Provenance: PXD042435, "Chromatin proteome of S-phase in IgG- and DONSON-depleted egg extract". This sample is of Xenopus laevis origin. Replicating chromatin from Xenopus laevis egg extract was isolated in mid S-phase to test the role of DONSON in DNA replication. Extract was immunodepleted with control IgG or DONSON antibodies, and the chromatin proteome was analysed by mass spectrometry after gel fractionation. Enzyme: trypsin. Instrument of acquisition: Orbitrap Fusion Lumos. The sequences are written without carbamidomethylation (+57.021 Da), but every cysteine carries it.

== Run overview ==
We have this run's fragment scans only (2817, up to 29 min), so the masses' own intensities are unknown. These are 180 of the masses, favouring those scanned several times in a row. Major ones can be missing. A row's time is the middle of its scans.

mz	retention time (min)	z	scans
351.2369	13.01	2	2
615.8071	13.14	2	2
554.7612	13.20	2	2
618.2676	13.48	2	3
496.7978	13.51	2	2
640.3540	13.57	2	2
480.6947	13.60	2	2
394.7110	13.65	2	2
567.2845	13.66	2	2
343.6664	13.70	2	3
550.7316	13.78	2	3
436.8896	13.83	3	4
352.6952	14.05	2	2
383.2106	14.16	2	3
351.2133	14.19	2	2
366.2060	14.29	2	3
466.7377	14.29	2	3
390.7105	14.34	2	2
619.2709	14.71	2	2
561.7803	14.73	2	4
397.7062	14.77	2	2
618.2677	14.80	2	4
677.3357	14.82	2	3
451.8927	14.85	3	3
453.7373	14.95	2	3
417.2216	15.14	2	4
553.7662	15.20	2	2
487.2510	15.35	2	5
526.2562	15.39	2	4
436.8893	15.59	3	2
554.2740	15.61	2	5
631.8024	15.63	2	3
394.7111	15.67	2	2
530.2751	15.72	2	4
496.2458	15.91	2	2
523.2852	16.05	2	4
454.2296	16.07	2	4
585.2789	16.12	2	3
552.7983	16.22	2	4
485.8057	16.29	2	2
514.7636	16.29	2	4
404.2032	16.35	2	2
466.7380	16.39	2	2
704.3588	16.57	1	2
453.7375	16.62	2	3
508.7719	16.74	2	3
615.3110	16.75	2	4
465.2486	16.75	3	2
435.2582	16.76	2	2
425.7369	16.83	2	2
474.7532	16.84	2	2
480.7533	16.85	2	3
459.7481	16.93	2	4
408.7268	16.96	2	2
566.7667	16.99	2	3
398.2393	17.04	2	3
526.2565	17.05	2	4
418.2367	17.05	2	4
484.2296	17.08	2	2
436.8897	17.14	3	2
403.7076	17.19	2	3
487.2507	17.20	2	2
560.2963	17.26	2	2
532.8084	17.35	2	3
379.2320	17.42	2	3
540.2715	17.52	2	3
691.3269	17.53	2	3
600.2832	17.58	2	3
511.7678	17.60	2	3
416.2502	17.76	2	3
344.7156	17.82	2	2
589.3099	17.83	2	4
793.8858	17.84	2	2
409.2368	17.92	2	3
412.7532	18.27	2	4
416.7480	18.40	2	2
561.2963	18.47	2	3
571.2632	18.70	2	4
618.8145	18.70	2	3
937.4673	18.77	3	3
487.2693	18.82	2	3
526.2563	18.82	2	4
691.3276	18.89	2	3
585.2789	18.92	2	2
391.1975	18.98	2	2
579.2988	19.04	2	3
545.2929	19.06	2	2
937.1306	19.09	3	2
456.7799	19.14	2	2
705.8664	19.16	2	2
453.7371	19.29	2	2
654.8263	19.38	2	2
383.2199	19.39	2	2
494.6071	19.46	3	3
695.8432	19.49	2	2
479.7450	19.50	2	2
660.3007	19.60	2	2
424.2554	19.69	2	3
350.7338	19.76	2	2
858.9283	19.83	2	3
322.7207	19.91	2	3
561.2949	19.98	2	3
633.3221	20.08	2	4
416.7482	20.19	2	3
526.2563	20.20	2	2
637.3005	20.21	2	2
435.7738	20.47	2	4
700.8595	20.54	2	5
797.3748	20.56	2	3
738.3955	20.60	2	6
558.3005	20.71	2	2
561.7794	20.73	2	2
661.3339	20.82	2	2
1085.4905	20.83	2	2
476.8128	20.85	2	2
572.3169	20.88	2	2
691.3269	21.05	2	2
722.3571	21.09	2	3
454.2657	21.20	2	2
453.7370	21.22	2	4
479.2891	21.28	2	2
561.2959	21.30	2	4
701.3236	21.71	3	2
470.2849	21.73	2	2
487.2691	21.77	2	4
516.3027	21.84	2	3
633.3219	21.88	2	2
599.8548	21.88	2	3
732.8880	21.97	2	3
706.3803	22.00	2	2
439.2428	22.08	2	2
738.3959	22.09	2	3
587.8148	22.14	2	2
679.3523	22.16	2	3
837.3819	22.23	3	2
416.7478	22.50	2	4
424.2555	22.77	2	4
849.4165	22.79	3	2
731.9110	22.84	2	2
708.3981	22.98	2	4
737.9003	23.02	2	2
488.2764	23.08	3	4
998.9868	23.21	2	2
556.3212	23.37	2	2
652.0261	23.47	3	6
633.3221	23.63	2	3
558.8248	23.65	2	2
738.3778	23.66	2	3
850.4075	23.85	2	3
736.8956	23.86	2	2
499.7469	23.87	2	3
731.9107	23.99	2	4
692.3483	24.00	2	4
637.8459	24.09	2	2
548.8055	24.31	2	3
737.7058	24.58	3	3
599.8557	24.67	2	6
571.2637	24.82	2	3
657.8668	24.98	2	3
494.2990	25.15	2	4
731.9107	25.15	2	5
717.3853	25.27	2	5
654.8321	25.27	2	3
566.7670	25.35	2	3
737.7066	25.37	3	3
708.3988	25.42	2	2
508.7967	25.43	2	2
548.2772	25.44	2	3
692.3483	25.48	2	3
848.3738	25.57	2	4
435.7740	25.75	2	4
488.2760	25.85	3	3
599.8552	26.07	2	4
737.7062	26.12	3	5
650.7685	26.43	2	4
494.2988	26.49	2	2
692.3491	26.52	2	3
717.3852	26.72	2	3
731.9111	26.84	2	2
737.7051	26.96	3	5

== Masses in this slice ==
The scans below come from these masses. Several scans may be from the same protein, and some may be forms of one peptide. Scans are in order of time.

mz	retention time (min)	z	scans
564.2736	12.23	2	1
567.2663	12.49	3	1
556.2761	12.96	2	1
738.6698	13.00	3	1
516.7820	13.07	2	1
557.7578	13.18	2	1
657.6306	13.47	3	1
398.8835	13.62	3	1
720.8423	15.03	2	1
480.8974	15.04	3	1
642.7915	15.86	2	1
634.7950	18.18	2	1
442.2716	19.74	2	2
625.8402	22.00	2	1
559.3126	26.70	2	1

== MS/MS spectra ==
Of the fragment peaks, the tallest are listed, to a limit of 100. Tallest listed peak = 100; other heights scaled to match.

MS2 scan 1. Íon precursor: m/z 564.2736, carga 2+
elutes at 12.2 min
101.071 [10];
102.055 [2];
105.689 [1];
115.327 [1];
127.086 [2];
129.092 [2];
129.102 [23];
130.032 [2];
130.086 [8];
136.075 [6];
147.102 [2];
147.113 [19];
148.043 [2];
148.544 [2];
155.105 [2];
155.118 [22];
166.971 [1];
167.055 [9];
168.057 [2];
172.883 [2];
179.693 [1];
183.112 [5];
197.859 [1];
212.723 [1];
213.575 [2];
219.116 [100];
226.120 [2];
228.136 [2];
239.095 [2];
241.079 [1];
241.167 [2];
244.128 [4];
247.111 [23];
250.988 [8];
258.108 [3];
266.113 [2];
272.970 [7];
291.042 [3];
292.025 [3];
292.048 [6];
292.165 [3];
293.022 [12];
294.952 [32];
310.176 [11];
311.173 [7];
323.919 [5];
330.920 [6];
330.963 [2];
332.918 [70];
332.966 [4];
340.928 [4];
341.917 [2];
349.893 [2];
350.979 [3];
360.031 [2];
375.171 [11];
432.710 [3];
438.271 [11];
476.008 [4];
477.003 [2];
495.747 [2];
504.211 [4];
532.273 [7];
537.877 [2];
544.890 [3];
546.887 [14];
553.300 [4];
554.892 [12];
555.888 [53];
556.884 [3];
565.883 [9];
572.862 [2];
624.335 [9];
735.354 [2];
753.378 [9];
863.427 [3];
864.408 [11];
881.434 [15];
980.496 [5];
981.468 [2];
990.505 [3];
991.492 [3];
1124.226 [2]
Proposed sequence: M(+15.99)VQEADKYK (confident, 99%)
Peak identities: 147.11 y1, 310.18 y2, 438.27 y3, 553.30 y4, 624.34 y5, 753.38 y6, 881.43 y7, 980.50 y8, 247.11 b2, 375.17 b3, 504.21 b4, 129.10 y1-18, 130.09 y1-17, 292.17 y2-18, 863.43 y7-18, 864.41 y7-17, 432.71 y7-17^2, 183.11 b2-64, 311.17 b3-64, 219.12 a2, 532.27 precursor-64^2, 101.07 imm. Q, 102.06 imm. E, 136.08 imm. Y

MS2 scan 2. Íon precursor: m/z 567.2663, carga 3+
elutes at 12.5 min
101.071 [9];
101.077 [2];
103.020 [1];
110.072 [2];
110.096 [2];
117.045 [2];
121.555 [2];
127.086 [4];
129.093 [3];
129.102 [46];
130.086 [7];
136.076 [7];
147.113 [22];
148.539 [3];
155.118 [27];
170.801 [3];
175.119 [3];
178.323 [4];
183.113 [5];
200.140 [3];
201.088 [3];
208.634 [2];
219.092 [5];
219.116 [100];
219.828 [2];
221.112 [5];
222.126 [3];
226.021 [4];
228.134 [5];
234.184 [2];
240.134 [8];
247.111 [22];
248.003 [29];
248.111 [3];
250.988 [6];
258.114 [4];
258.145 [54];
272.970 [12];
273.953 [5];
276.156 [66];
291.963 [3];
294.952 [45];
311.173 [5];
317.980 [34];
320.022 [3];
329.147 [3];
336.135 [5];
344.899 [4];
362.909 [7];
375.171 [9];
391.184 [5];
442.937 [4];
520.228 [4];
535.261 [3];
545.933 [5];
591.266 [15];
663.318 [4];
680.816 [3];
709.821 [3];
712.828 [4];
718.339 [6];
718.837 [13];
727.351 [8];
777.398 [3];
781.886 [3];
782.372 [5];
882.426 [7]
Compared with scan 1, the neutral mass is about 572.24 Da heavier. The peaks in common include that scan's b2, b3 and y1. Moved by the same mass: scan 1's y2 to 882.43 (y7 here).
Proposed sequence: M(+15.99)VQEADKYKAEDEK (confident, 99%)
Peak identities: 147.11 y1, 276.16 y2, 391.18 y3, 520.23 y4, 591.27 y5, 882.43 y7, 663.32 y11^2, 727.35 y12^2, 247.11 b2, 375.17 b3, 712.83 b12^2, 129.10 y1-18, 130.09 y1-17, 258.15 y2-18, 718.34 y12-18^2, 718.84 y12-17^2, 183.11 b2-64, 311.17 b3-64, 219.12 a2, 545.93 precursor-64^3, 200.14 KA internal, 201.09 EA internal, 228.13 VQ internal, 329.15 QEA internal, 101.07 imm. Q, 136.08 imm. Y

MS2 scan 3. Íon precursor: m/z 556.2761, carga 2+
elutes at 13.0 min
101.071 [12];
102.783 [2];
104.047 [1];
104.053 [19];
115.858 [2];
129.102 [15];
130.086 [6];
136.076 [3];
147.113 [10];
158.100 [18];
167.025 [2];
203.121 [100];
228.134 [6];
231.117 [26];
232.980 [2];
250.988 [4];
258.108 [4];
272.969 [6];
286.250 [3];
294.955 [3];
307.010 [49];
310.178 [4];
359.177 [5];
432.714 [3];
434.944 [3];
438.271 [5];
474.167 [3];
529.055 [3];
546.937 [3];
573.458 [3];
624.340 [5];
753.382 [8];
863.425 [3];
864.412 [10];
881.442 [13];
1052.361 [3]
Against scan 1, this peptide measures about 15.99 Da lighter. The peaks in common include scan 1's y1, y2, y3, y5, y6 and y7. Shifted by that mass: that scan's b2 to 231.12, b3 to 359.18.
Proposed sequence: MVQEADKYK (confident, 99%)
Peak identities: 147.11 y1, 310.18 y2, 438.27 y3, 624.34 y5, 753.38 y6, 881.44 y7, 231.12 b2, 359.18 b3, 129.10 y1-18, 130.09 y1-17, 863.43 y7-18, 864.41 y7-17, 432.71 y7-17^2, 203.12 a2, 228.13 VQ internal, 258.11 QE internal, 101.07 imm. Q, 104.05 imm. M, 136.08 imm. Y

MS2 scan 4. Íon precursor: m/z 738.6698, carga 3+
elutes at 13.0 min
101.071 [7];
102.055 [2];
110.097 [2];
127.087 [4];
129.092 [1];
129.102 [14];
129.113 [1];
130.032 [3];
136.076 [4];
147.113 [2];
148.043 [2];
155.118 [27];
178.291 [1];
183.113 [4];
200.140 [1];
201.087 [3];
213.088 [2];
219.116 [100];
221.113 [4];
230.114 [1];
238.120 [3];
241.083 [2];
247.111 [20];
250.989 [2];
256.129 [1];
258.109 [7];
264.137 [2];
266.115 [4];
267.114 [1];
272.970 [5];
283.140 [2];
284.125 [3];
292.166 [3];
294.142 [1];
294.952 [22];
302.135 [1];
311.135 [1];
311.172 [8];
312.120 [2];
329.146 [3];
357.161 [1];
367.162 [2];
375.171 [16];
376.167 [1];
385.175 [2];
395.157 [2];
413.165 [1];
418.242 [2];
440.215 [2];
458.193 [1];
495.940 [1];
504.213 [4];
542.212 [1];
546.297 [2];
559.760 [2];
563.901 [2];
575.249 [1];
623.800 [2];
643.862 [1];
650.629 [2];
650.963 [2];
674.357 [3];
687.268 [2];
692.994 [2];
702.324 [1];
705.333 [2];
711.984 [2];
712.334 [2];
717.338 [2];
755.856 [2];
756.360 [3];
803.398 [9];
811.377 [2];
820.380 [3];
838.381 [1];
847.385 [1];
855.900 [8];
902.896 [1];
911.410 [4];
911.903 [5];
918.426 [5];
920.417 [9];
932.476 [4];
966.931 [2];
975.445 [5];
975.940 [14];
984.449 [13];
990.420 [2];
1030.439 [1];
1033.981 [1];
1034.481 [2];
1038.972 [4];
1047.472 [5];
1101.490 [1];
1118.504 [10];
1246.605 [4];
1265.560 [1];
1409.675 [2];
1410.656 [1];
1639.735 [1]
Proposed sequence: M(+15.99)VQEAETYKAEDEQQRDK (confident, 99%)
Peak identities: 147.11 y1, 418.24 y3, 546.30 y4, 674.36 y5, 803.40 y6, 918.43 y7, 1047.47 y8, 1118.50 y9, 559.76 y9^2, 1246.61 y10, 623.80 y10^2, 1409.68 y11, 705.33 y11^2, 755.86 y12^2, 1639.74 y13, 820.38 y13^2, 855.90 y14^2, 920.42 y15^2, 984.45 y16^2, 1033.98 y17^2, 247.11 b2, 375.17 b3, 504.21 b4, 575.25 b5, 129.10 y1-18, 1030.44 y8-17, 1101.49 y9-17, 811.38 y13-18^2, 847.39 y14-17^2, 911.41 y15-18^2, 911.90 y15-17^2, 975.45 y16-18^2, 975.94 y16-17^2, 183.11 b2-64, 311.17 b3-64, 357.16 b3-18, 440.22 b4-64, 687.27 b6-17, 219.12 a2, 717.34 precursor-64^3, 200.14 KA internal, 201.09 EA internal, 230.11 QE-28 internal, 258.11 QE internal, 284.13 AET-18 internal, 292.17 YK internal, 302.14 AET internal, 311.14 QEA-18 internal, 329.15 QEA internal, 101.07 imm. Q, 102.06 imm. E, 129.11 imm. R, 136.08 imm. Y, 756.36 y12^2 iso1, 1034.48 y17^2 iso1

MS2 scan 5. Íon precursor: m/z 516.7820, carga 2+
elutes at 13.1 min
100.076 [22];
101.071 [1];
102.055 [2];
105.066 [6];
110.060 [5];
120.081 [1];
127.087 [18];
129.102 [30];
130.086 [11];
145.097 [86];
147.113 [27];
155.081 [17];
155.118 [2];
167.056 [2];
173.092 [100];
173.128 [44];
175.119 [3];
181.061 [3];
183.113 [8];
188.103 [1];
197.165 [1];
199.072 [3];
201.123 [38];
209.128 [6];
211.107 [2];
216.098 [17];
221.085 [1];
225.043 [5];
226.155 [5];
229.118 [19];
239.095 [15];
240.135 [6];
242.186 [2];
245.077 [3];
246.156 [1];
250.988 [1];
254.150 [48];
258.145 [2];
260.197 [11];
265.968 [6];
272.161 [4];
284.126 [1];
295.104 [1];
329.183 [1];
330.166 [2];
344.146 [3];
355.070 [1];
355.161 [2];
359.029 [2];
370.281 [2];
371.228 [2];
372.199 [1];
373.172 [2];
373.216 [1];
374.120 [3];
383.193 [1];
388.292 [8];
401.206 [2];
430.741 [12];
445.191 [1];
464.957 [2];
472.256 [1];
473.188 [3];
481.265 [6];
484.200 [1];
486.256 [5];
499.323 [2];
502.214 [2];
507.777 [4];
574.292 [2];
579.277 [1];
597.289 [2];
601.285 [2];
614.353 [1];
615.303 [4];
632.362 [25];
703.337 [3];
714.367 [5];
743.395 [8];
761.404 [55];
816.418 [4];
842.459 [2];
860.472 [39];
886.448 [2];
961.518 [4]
Proposed sequence: ATVEDEKLK (confident, 99%)
Peak identities: 147.11 y1, 260.20 y2, 388.29 y3, 632.36 y5, 761.40 y6, 860.47 y7, 430.74 y7^2, 961.52 y8, 481.27 y8^2, 173.09 b2, 272.16 b3, 401.21 b4, 886.45 b8, 129.10 y1-18, 130.09 y1-17, 242.19 y2-18, 370.28 y3-18, 499.32 y4-18, 614.35 y5-18, 743.40 y6-18, 372.20 y6-18^2, 842.46 y7-18, 472.26 y8-18^2, 155.08 b2-18, 254.15 b3-18, 383.19 b4-18, 145.10 a2, 507.78 precursor-18^2, 173.13 TV-28 internal, 183.11 TV-18 internal, 201.12 TV internal, 211.11 VE-18 internal, 229.12 VE internal, 240.14 EK-18 internal, 245.08 ED internal, 258.15 EK internal, 330.17 TVE internal, 344.15 VED internal, 355.16 DEK-18 internal, 371.23 EKL internal, 373.17 DEK internal, 374.12 EDE internal, 445.19 TVED internal, 473.19 VEDE internal, 486.26 DEKL internal, 502.21 EDEK internal, 102.06 imm. E

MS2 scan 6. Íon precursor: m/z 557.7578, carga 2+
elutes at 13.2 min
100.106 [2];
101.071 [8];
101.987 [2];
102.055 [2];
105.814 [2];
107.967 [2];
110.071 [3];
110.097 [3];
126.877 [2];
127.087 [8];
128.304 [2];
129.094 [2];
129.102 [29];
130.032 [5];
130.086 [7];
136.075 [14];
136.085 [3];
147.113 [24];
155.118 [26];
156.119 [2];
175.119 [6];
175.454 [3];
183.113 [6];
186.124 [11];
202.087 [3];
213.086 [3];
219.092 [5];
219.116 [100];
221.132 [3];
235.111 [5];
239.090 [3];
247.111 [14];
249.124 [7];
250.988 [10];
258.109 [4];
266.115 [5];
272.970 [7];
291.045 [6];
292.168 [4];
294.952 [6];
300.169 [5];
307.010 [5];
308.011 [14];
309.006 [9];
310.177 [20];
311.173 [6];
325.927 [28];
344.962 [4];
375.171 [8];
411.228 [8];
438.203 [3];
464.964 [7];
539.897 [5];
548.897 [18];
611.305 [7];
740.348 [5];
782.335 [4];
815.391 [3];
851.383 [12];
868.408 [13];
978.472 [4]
Against scan 4, this peptide measures about 1099.49 Da lighter. The peaks in common include scan 4's b2, b3 and y1.
Proposed sequence: M(+15.99)VQEAETYK (confident, 99%)
Peak identities: 147.11 y1, 310.18 y2, 411.23 y3, 611.31 y5, 740.35 y6, 868.41 y7, 247.11 b2, 375.17 b3, 129.10 y1-18, 130.09 y1-17, 292.17 y2-18, 851.38 y7-17, 183.11 b2-64, 311.17 b3-64, 219.12 a2, 258.11 QE internal, 101.07 imm. Q, 102.06 imm. E, 136.08 imm. Y

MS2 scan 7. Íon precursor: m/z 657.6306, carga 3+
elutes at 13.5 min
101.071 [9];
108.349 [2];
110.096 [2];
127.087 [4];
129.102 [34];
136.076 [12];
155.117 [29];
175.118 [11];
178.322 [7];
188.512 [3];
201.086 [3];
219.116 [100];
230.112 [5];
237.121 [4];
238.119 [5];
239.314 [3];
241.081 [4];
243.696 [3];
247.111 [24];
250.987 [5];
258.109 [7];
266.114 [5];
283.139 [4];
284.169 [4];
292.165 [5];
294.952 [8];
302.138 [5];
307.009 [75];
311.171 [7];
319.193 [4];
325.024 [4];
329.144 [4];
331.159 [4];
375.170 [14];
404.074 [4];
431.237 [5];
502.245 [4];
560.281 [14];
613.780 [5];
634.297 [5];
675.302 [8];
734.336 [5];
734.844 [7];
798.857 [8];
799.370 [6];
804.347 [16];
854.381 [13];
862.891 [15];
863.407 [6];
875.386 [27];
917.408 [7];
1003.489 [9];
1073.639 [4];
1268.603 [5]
Compared with scan 4, the neutral mass is about 243.12 Da lighter. The peaks in common include scan 4's b2 and b3. Shifted by that mass: scan 4's y3 to 175.12 (y1 here), y5 to 431.24 (y3 here), y6 to 560.28 (y4 here), y7 to 675.30 (y5 here), y8 to 804.35 (y6 here).
Proposed sequence: M(+15.99)VQEAETYKAEDEQQR (confident, 99%)
Peak identities: 175.12 y1, 431.24 y3, 560.28 y4, 675.30 y5, 804.35 y6, 875.39 y7, 1003.49 y8, 502.25 y8^2, 634.30 y10^2, 734.34 y12^2, 798.86 y13^2, 862.89 y14^2, 247.11 b2, 375.17 b3, 854.38 y14-17^2, 311.17 b3-64, 219.12 a2, 201.09 EA internal, 230.11 QE-28 internal, 258.11 QE internal, 292.17 YK internal, 329.14 QEA internal, 101.07 imm. Q, 136.08 imm. Y, 734.84 y12^2 iso1

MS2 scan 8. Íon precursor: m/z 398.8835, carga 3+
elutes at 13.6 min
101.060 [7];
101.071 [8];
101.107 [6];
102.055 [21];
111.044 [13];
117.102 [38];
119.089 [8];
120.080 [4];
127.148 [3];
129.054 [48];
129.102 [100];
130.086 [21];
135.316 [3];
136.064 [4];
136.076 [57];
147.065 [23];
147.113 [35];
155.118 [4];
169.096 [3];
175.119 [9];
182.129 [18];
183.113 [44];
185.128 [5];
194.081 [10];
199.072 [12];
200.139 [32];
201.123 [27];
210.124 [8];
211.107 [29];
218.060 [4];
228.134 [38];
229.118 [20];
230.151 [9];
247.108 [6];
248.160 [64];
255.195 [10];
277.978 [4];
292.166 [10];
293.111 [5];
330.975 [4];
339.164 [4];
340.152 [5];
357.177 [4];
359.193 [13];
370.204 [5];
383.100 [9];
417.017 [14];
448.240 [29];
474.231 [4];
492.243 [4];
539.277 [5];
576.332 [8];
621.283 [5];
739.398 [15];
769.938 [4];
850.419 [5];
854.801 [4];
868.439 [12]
Proposed sequence: VQVEYKAETK (confident, 99%)
Peak identities: 147.11 y1, 248.16 y2, 448.24 y4, 576.33 y5, 739.40 y6, 370.20 y6^2, 868.44 y7, 228.13 b2, 129.10 y1-18, 130.09 y1-17, 230.15 y2-18, 359.19 y3-18, 539.28 y9-18^2, 210.12 b2-18, 211.11 b2-17, 200.14 a2, 201.12 VE-28 internal, 229.12 VE internal, 292.17 YK internal, 293.11 EY internal, 339.16 QVE-18 internal, 357.18 QVE internal, 492.24 EYKA internal, 101.07 imm. Q, 101.11 imm. K, 102.06 imm. E, 136.08 imm. Y

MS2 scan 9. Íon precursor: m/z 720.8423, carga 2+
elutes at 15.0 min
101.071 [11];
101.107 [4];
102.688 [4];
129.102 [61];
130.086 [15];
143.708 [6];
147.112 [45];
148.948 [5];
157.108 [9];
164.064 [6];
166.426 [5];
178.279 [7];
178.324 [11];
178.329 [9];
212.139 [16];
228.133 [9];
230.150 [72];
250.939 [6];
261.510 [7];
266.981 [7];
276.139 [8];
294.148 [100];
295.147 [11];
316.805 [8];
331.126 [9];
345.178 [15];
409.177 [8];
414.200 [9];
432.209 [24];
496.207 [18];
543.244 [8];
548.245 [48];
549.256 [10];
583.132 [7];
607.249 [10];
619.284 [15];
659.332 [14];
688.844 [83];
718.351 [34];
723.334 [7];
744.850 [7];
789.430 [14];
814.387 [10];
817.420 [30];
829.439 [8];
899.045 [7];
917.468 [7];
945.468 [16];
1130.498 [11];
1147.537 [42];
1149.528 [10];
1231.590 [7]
Proposed sequence: RFEDAVVQSDM(+15.99)K (confident, 99%)
Peak identities: 147.11 y1, 294.15 y2, 409.18 y3, 496.21 y4, 723.33 y6, 548.25 b4, 619.28 b5, 718.35 b6, 817.42 b7, 1147.54 b10, 129.10 y1-18, 130.09 y1-17, 230.15 y2-64, 276.14 y2-18, 345.18 y3-64, 432.21 y4-64, 659.33 y6-64, 829.44 y8-64, 789.43 a7, 688.84 precursor-64^2, 228.13 VQ internal, 331.13 QSD internal, 101.07 imm. Q, 101.11 imm. K

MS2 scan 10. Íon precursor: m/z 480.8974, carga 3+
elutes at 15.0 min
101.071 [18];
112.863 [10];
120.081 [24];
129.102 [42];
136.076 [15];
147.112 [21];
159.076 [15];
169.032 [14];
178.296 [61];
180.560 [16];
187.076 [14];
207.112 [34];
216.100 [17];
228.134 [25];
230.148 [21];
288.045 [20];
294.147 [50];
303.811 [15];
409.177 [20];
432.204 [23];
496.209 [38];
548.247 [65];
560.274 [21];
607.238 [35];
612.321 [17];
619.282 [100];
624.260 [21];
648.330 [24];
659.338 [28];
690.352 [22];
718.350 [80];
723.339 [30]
The same neutral mass as scan 9, at another charge and at about the same time. Recurring here: that scan's b4, b5, b6, y1, y2, y3, y4 and y6.
Proposed sequence: RFEDAVVQSDM(+15.99)K (confident, 99%)
Peak identities: 147.11 y1, 294.15 y2, 409.18 y3, 496.21 y4, 624.26 y5, 723.34 y6, 548.25 b4, 619.28 b5, 718.35 b6, 129.10 y1-18, 230.15 y2-64, 607.24 y5-17, 659.34 y6-64, 690.35 a6, 228.13 VQ internal, 101.07 imm. Q, 120.08 imm. F

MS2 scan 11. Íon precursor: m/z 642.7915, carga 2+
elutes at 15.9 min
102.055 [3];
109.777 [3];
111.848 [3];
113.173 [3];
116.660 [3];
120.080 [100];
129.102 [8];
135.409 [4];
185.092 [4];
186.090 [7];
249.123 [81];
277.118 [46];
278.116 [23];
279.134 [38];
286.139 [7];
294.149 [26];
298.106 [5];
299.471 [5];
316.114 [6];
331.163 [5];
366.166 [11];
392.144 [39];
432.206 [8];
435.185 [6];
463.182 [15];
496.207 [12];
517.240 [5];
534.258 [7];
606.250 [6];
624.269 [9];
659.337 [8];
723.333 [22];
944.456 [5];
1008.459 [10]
Against scan 9, this peptide measures about 156.10 Da lighter. The peaks in common include scan 9's y2, y4 and y6. Shifted by that mass: scan 9's b4 to 392.14 (b3 here), b5 to 463.18 (b4 here).
Proposed sequence: FEDAVVQSDM(+15.99)K (confident, 99%)
Peak identities: 294.15 y2, 496.21 y4, 624.27 y5, 723.33 y6, 1008.46 y9, 277.12 b2, 392.14 b3, 463.18 b4, 129.10 y1-18, 432.21 y4-64, 606.25 y5-18, 659.34 y6-64, 249.12 a2, 435.19 a4, 286.14 DAV internal, 298.11 EDA-18 internal, 316.11 EDA internal, 102.06 imm. E, 120.08 imm. F

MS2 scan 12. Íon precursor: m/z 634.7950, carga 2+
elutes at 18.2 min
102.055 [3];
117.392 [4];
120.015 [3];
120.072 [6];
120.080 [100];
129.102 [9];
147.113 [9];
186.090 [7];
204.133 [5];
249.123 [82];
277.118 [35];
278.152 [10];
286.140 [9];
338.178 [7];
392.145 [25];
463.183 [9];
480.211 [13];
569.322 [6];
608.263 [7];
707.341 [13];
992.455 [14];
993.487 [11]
Compared with scan 11, the neutral mass is about 15.99 Da lighter. Recurring here: that scan's b2, b3 and b4. Moved by the same mass: that scan's y2 to 278.15, y4 to 480.21, y5 to 608.26, y6 to 707.34, y9 to 992.46.
Proposed sequence: FEDAVVQSDMK (confident, 99%)
Peak identities: 147.11 y1, 278.15 y2, 480.21 y4, 608.26 y5, 707.34 y6, 992.46 y9, 277.12 b2, 392.15 b3, 463.18 b4, 129.10 y1-18, 249.12 a2, 286.14 DAV internal, 102.06 imm. E, 120.08 imm. F

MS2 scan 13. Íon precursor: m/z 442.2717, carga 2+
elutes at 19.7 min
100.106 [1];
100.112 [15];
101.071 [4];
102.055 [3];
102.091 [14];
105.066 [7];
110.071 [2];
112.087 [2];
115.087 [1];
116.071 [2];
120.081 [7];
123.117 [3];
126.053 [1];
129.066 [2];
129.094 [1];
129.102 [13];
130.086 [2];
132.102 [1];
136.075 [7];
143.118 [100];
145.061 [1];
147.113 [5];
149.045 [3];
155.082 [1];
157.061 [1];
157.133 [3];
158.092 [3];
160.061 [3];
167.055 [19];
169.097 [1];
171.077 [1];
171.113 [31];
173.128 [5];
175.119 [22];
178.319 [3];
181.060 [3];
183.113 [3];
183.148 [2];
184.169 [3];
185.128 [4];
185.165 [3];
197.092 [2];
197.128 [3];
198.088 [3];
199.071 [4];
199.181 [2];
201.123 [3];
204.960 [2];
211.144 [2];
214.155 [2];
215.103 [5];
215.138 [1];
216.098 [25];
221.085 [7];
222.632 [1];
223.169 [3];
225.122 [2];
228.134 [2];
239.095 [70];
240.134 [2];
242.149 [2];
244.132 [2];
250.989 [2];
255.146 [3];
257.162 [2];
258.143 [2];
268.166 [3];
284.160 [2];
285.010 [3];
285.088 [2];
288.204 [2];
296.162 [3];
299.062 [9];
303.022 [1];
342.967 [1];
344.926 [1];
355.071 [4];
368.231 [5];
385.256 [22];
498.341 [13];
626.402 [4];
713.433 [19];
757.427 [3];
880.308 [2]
Proposed sequence: GISQLPLR (probable, 90%)
Peak identities: 175.12 y1, 288.20 y2, 385.26 y3, 498.34 y4, 626.40 y5, 713.43 y6, 171.11 b2, 258.14 b3, 158.09 y1-17, 368.23 y3-17, 240.13 b3-18, 143.12 a2, 173.13 IS-28 internal, 183.11 IS-18 internal, 183.15 LP-28 internal, 198.09 SQ-18 internal, 201.12 IS internal, 211.14 LP internal, 214.16 QL-28 internal, 216.10 SQ internal, 242.15 QL internal, 101.07 imm. Q, 112.09 imm. R-17

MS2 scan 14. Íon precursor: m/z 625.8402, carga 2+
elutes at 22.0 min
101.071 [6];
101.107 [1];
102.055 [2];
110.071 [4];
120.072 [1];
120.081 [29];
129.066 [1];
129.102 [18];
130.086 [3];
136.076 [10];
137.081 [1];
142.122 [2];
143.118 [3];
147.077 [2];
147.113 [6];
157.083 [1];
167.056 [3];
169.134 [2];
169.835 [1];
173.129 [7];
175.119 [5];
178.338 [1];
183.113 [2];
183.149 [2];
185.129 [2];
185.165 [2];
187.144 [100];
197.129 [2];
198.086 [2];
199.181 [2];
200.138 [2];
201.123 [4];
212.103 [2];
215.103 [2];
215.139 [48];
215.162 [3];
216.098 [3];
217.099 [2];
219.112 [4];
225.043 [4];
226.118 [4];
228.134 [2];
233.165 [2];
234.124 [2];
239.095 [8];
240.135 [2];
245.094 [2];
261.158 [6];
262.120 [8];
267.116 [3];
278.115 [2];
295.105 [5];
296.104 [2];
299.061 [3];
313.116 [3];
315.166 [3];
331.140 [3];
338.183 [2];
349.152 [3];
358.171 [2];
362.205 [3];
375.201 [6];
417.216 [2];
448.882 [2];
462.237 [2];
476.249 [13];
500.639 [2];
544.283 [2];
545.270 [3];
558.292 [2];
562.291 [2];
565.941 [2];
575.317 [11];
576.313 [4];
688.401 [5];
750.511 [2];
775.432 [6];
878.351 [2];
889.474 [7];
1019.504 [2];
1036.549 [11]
Proposed sequence: TLFNSIVTNNK (confident, 99%)
Peak identities: 147.11 y1, 261.16 y2, 375.20 y3, 575.32 y5, 688.40 y6, 889.47 y8, 1036.55 y9, 215.14 b2, 362.21 b3, 476.25 b4, 775.43 b7, 129.10 y1-18, 130.09 y1-17, 358.17 y3-17, 558.29 y5-17, 1019.50 y9-17, 197.13 b2-18, 545.27 b5-18, 187.14 a2, 173.13 SI-28 internal, 183.11 SI-18 internal, 198.09 TN-18 internal, 201.12 SI internal, 216.10 TN internal, 234.12 FN-28 internal, 262.12 FN internal, 315.17 NSI internal, 331.14 FNS-18 internal, 349.15 FNS internal, 462.24 LFNS internal, 101.11 imm. K, 120.08 imm. F

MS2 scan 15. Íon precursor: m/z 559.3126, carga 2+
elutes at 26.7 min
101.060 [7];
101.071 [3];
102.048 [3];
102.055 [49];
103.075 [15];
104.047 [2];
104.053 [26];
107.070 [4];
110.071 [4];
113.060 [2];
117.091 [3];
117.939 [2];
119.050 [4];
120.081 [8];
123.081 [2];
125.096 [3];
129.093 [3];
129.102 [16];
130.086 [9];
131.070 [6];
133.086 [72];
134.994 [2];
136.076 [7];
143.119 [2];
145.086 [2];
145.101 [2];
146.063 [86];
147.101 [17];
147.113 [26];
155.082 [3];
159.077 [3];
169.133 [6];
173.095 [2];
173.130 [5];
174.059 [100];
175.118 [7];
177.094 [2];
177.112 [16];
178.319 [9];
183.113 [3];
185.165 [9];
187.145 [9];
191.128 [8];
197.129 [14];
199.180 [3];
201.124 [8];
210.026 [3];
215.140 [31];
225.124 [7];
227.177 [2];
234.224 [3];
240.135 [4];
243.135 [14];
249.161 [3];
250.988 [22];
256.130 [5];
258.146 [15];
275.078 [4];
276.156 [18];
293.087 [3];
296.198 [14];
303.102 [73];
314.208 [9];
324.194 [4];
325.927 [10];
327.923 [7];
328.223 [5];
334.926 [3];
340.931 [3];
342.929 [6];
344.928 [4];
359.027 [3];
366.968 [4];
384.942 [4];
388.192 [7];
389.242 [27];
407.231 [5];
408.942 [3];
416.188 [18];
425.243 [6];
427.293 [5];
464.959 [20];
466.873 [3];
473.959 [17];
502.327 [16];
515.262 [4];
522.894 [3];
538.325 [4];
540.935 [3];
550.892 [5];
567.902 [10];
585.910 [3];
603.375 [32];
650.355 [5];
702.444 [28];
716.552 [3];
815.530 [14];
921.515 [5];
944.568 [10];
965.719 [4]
Proposed sequence: (+42.01)-MELVTILEK (confident, 99%)
Peak identities: 147.11 y1, 276.16 y2, 389.24 y3, 502.33 y4, 603.38 y5, 702.44 y6, 815.53 y7, 944.57 y8, 174.06 b1, 303.10 b2, 416.19 b3, 515.26 b4, 129.10 y1-18, 130.09 y1-17, 258.15 y2-18, 146.06 a1, 388.19 a3, 173.13 VT-28 internal, 183.11 VT-18 internal, 187.15 TI-28 internal, 197.13 TI-18 internal, 199.18 IL-28 internal, 201.12 VT internal, 215.14 TI internal, 225.12 EL-18 internal, 227.18 IL internal, 243.14 EL internal, 296.20 LVT-18 internal, 314.21 LVT internal, 328.22 TIL internal, 427.29 LVTI internal, 102.06 imm. E, 104.05 imm. M

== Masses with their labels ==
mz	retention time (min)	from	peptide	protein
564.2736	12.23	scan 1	M(+15.99)VQEADKYK	a variant or close relative of hspa8.L
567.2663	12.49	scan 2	M(+15.99)VQEADKYKAEDEK	a variant or close relative of hspa8.L
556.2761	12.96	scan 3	MVQEADKYK	a variant or close relative of hspa8.L
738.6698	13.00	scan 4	M(+15.99)VQEAETYKAEDEQQRDK	hspa8.L
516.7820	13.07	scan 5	ATVEDEKLK	a variant or close relative of hspa8.L
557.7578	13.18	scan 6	M(+15.99)VQEAETYK	hspa8.L
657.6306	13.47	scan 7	M(+15.99)VQEAETYKAEDEQQR	hspa8.L
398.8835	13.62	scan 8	VQVEYKAETK	hspa8.L
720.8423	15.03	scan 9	RFEDAVVQSDM(+15.99)K	hspa8.L
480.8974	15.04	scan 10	RFEDAVVQSDM(+15.99)K	hspa8.L
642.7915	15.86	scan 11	FEDAVVQSDM(+15.99)K	hspa8.L
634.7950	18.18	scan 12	FEDAVVQSDMK	hspa8.L
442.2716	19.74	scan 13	GISQLPLR	atic.L
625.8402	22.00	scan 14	TLFNSIVTNNK	atic.L
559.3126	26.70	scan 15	(+42.01)-MELVTILEK	kpnb1

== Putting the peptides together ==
- Scans 1, 2, 3, 4, 5, 6, 7, 8, 9, 10, 11 and 12: 9 peptides of Heat shock 70 kDa protein (hspa8.L, Q7ZTK6) or of its close relatives.
- Scans 13 and 14: 2 peptides of Bifunctional purine biosynthesis protein ATIC (atic.L, Q3KQ54). These scans cover residues 198-205 and 396-406 of its 589 residues.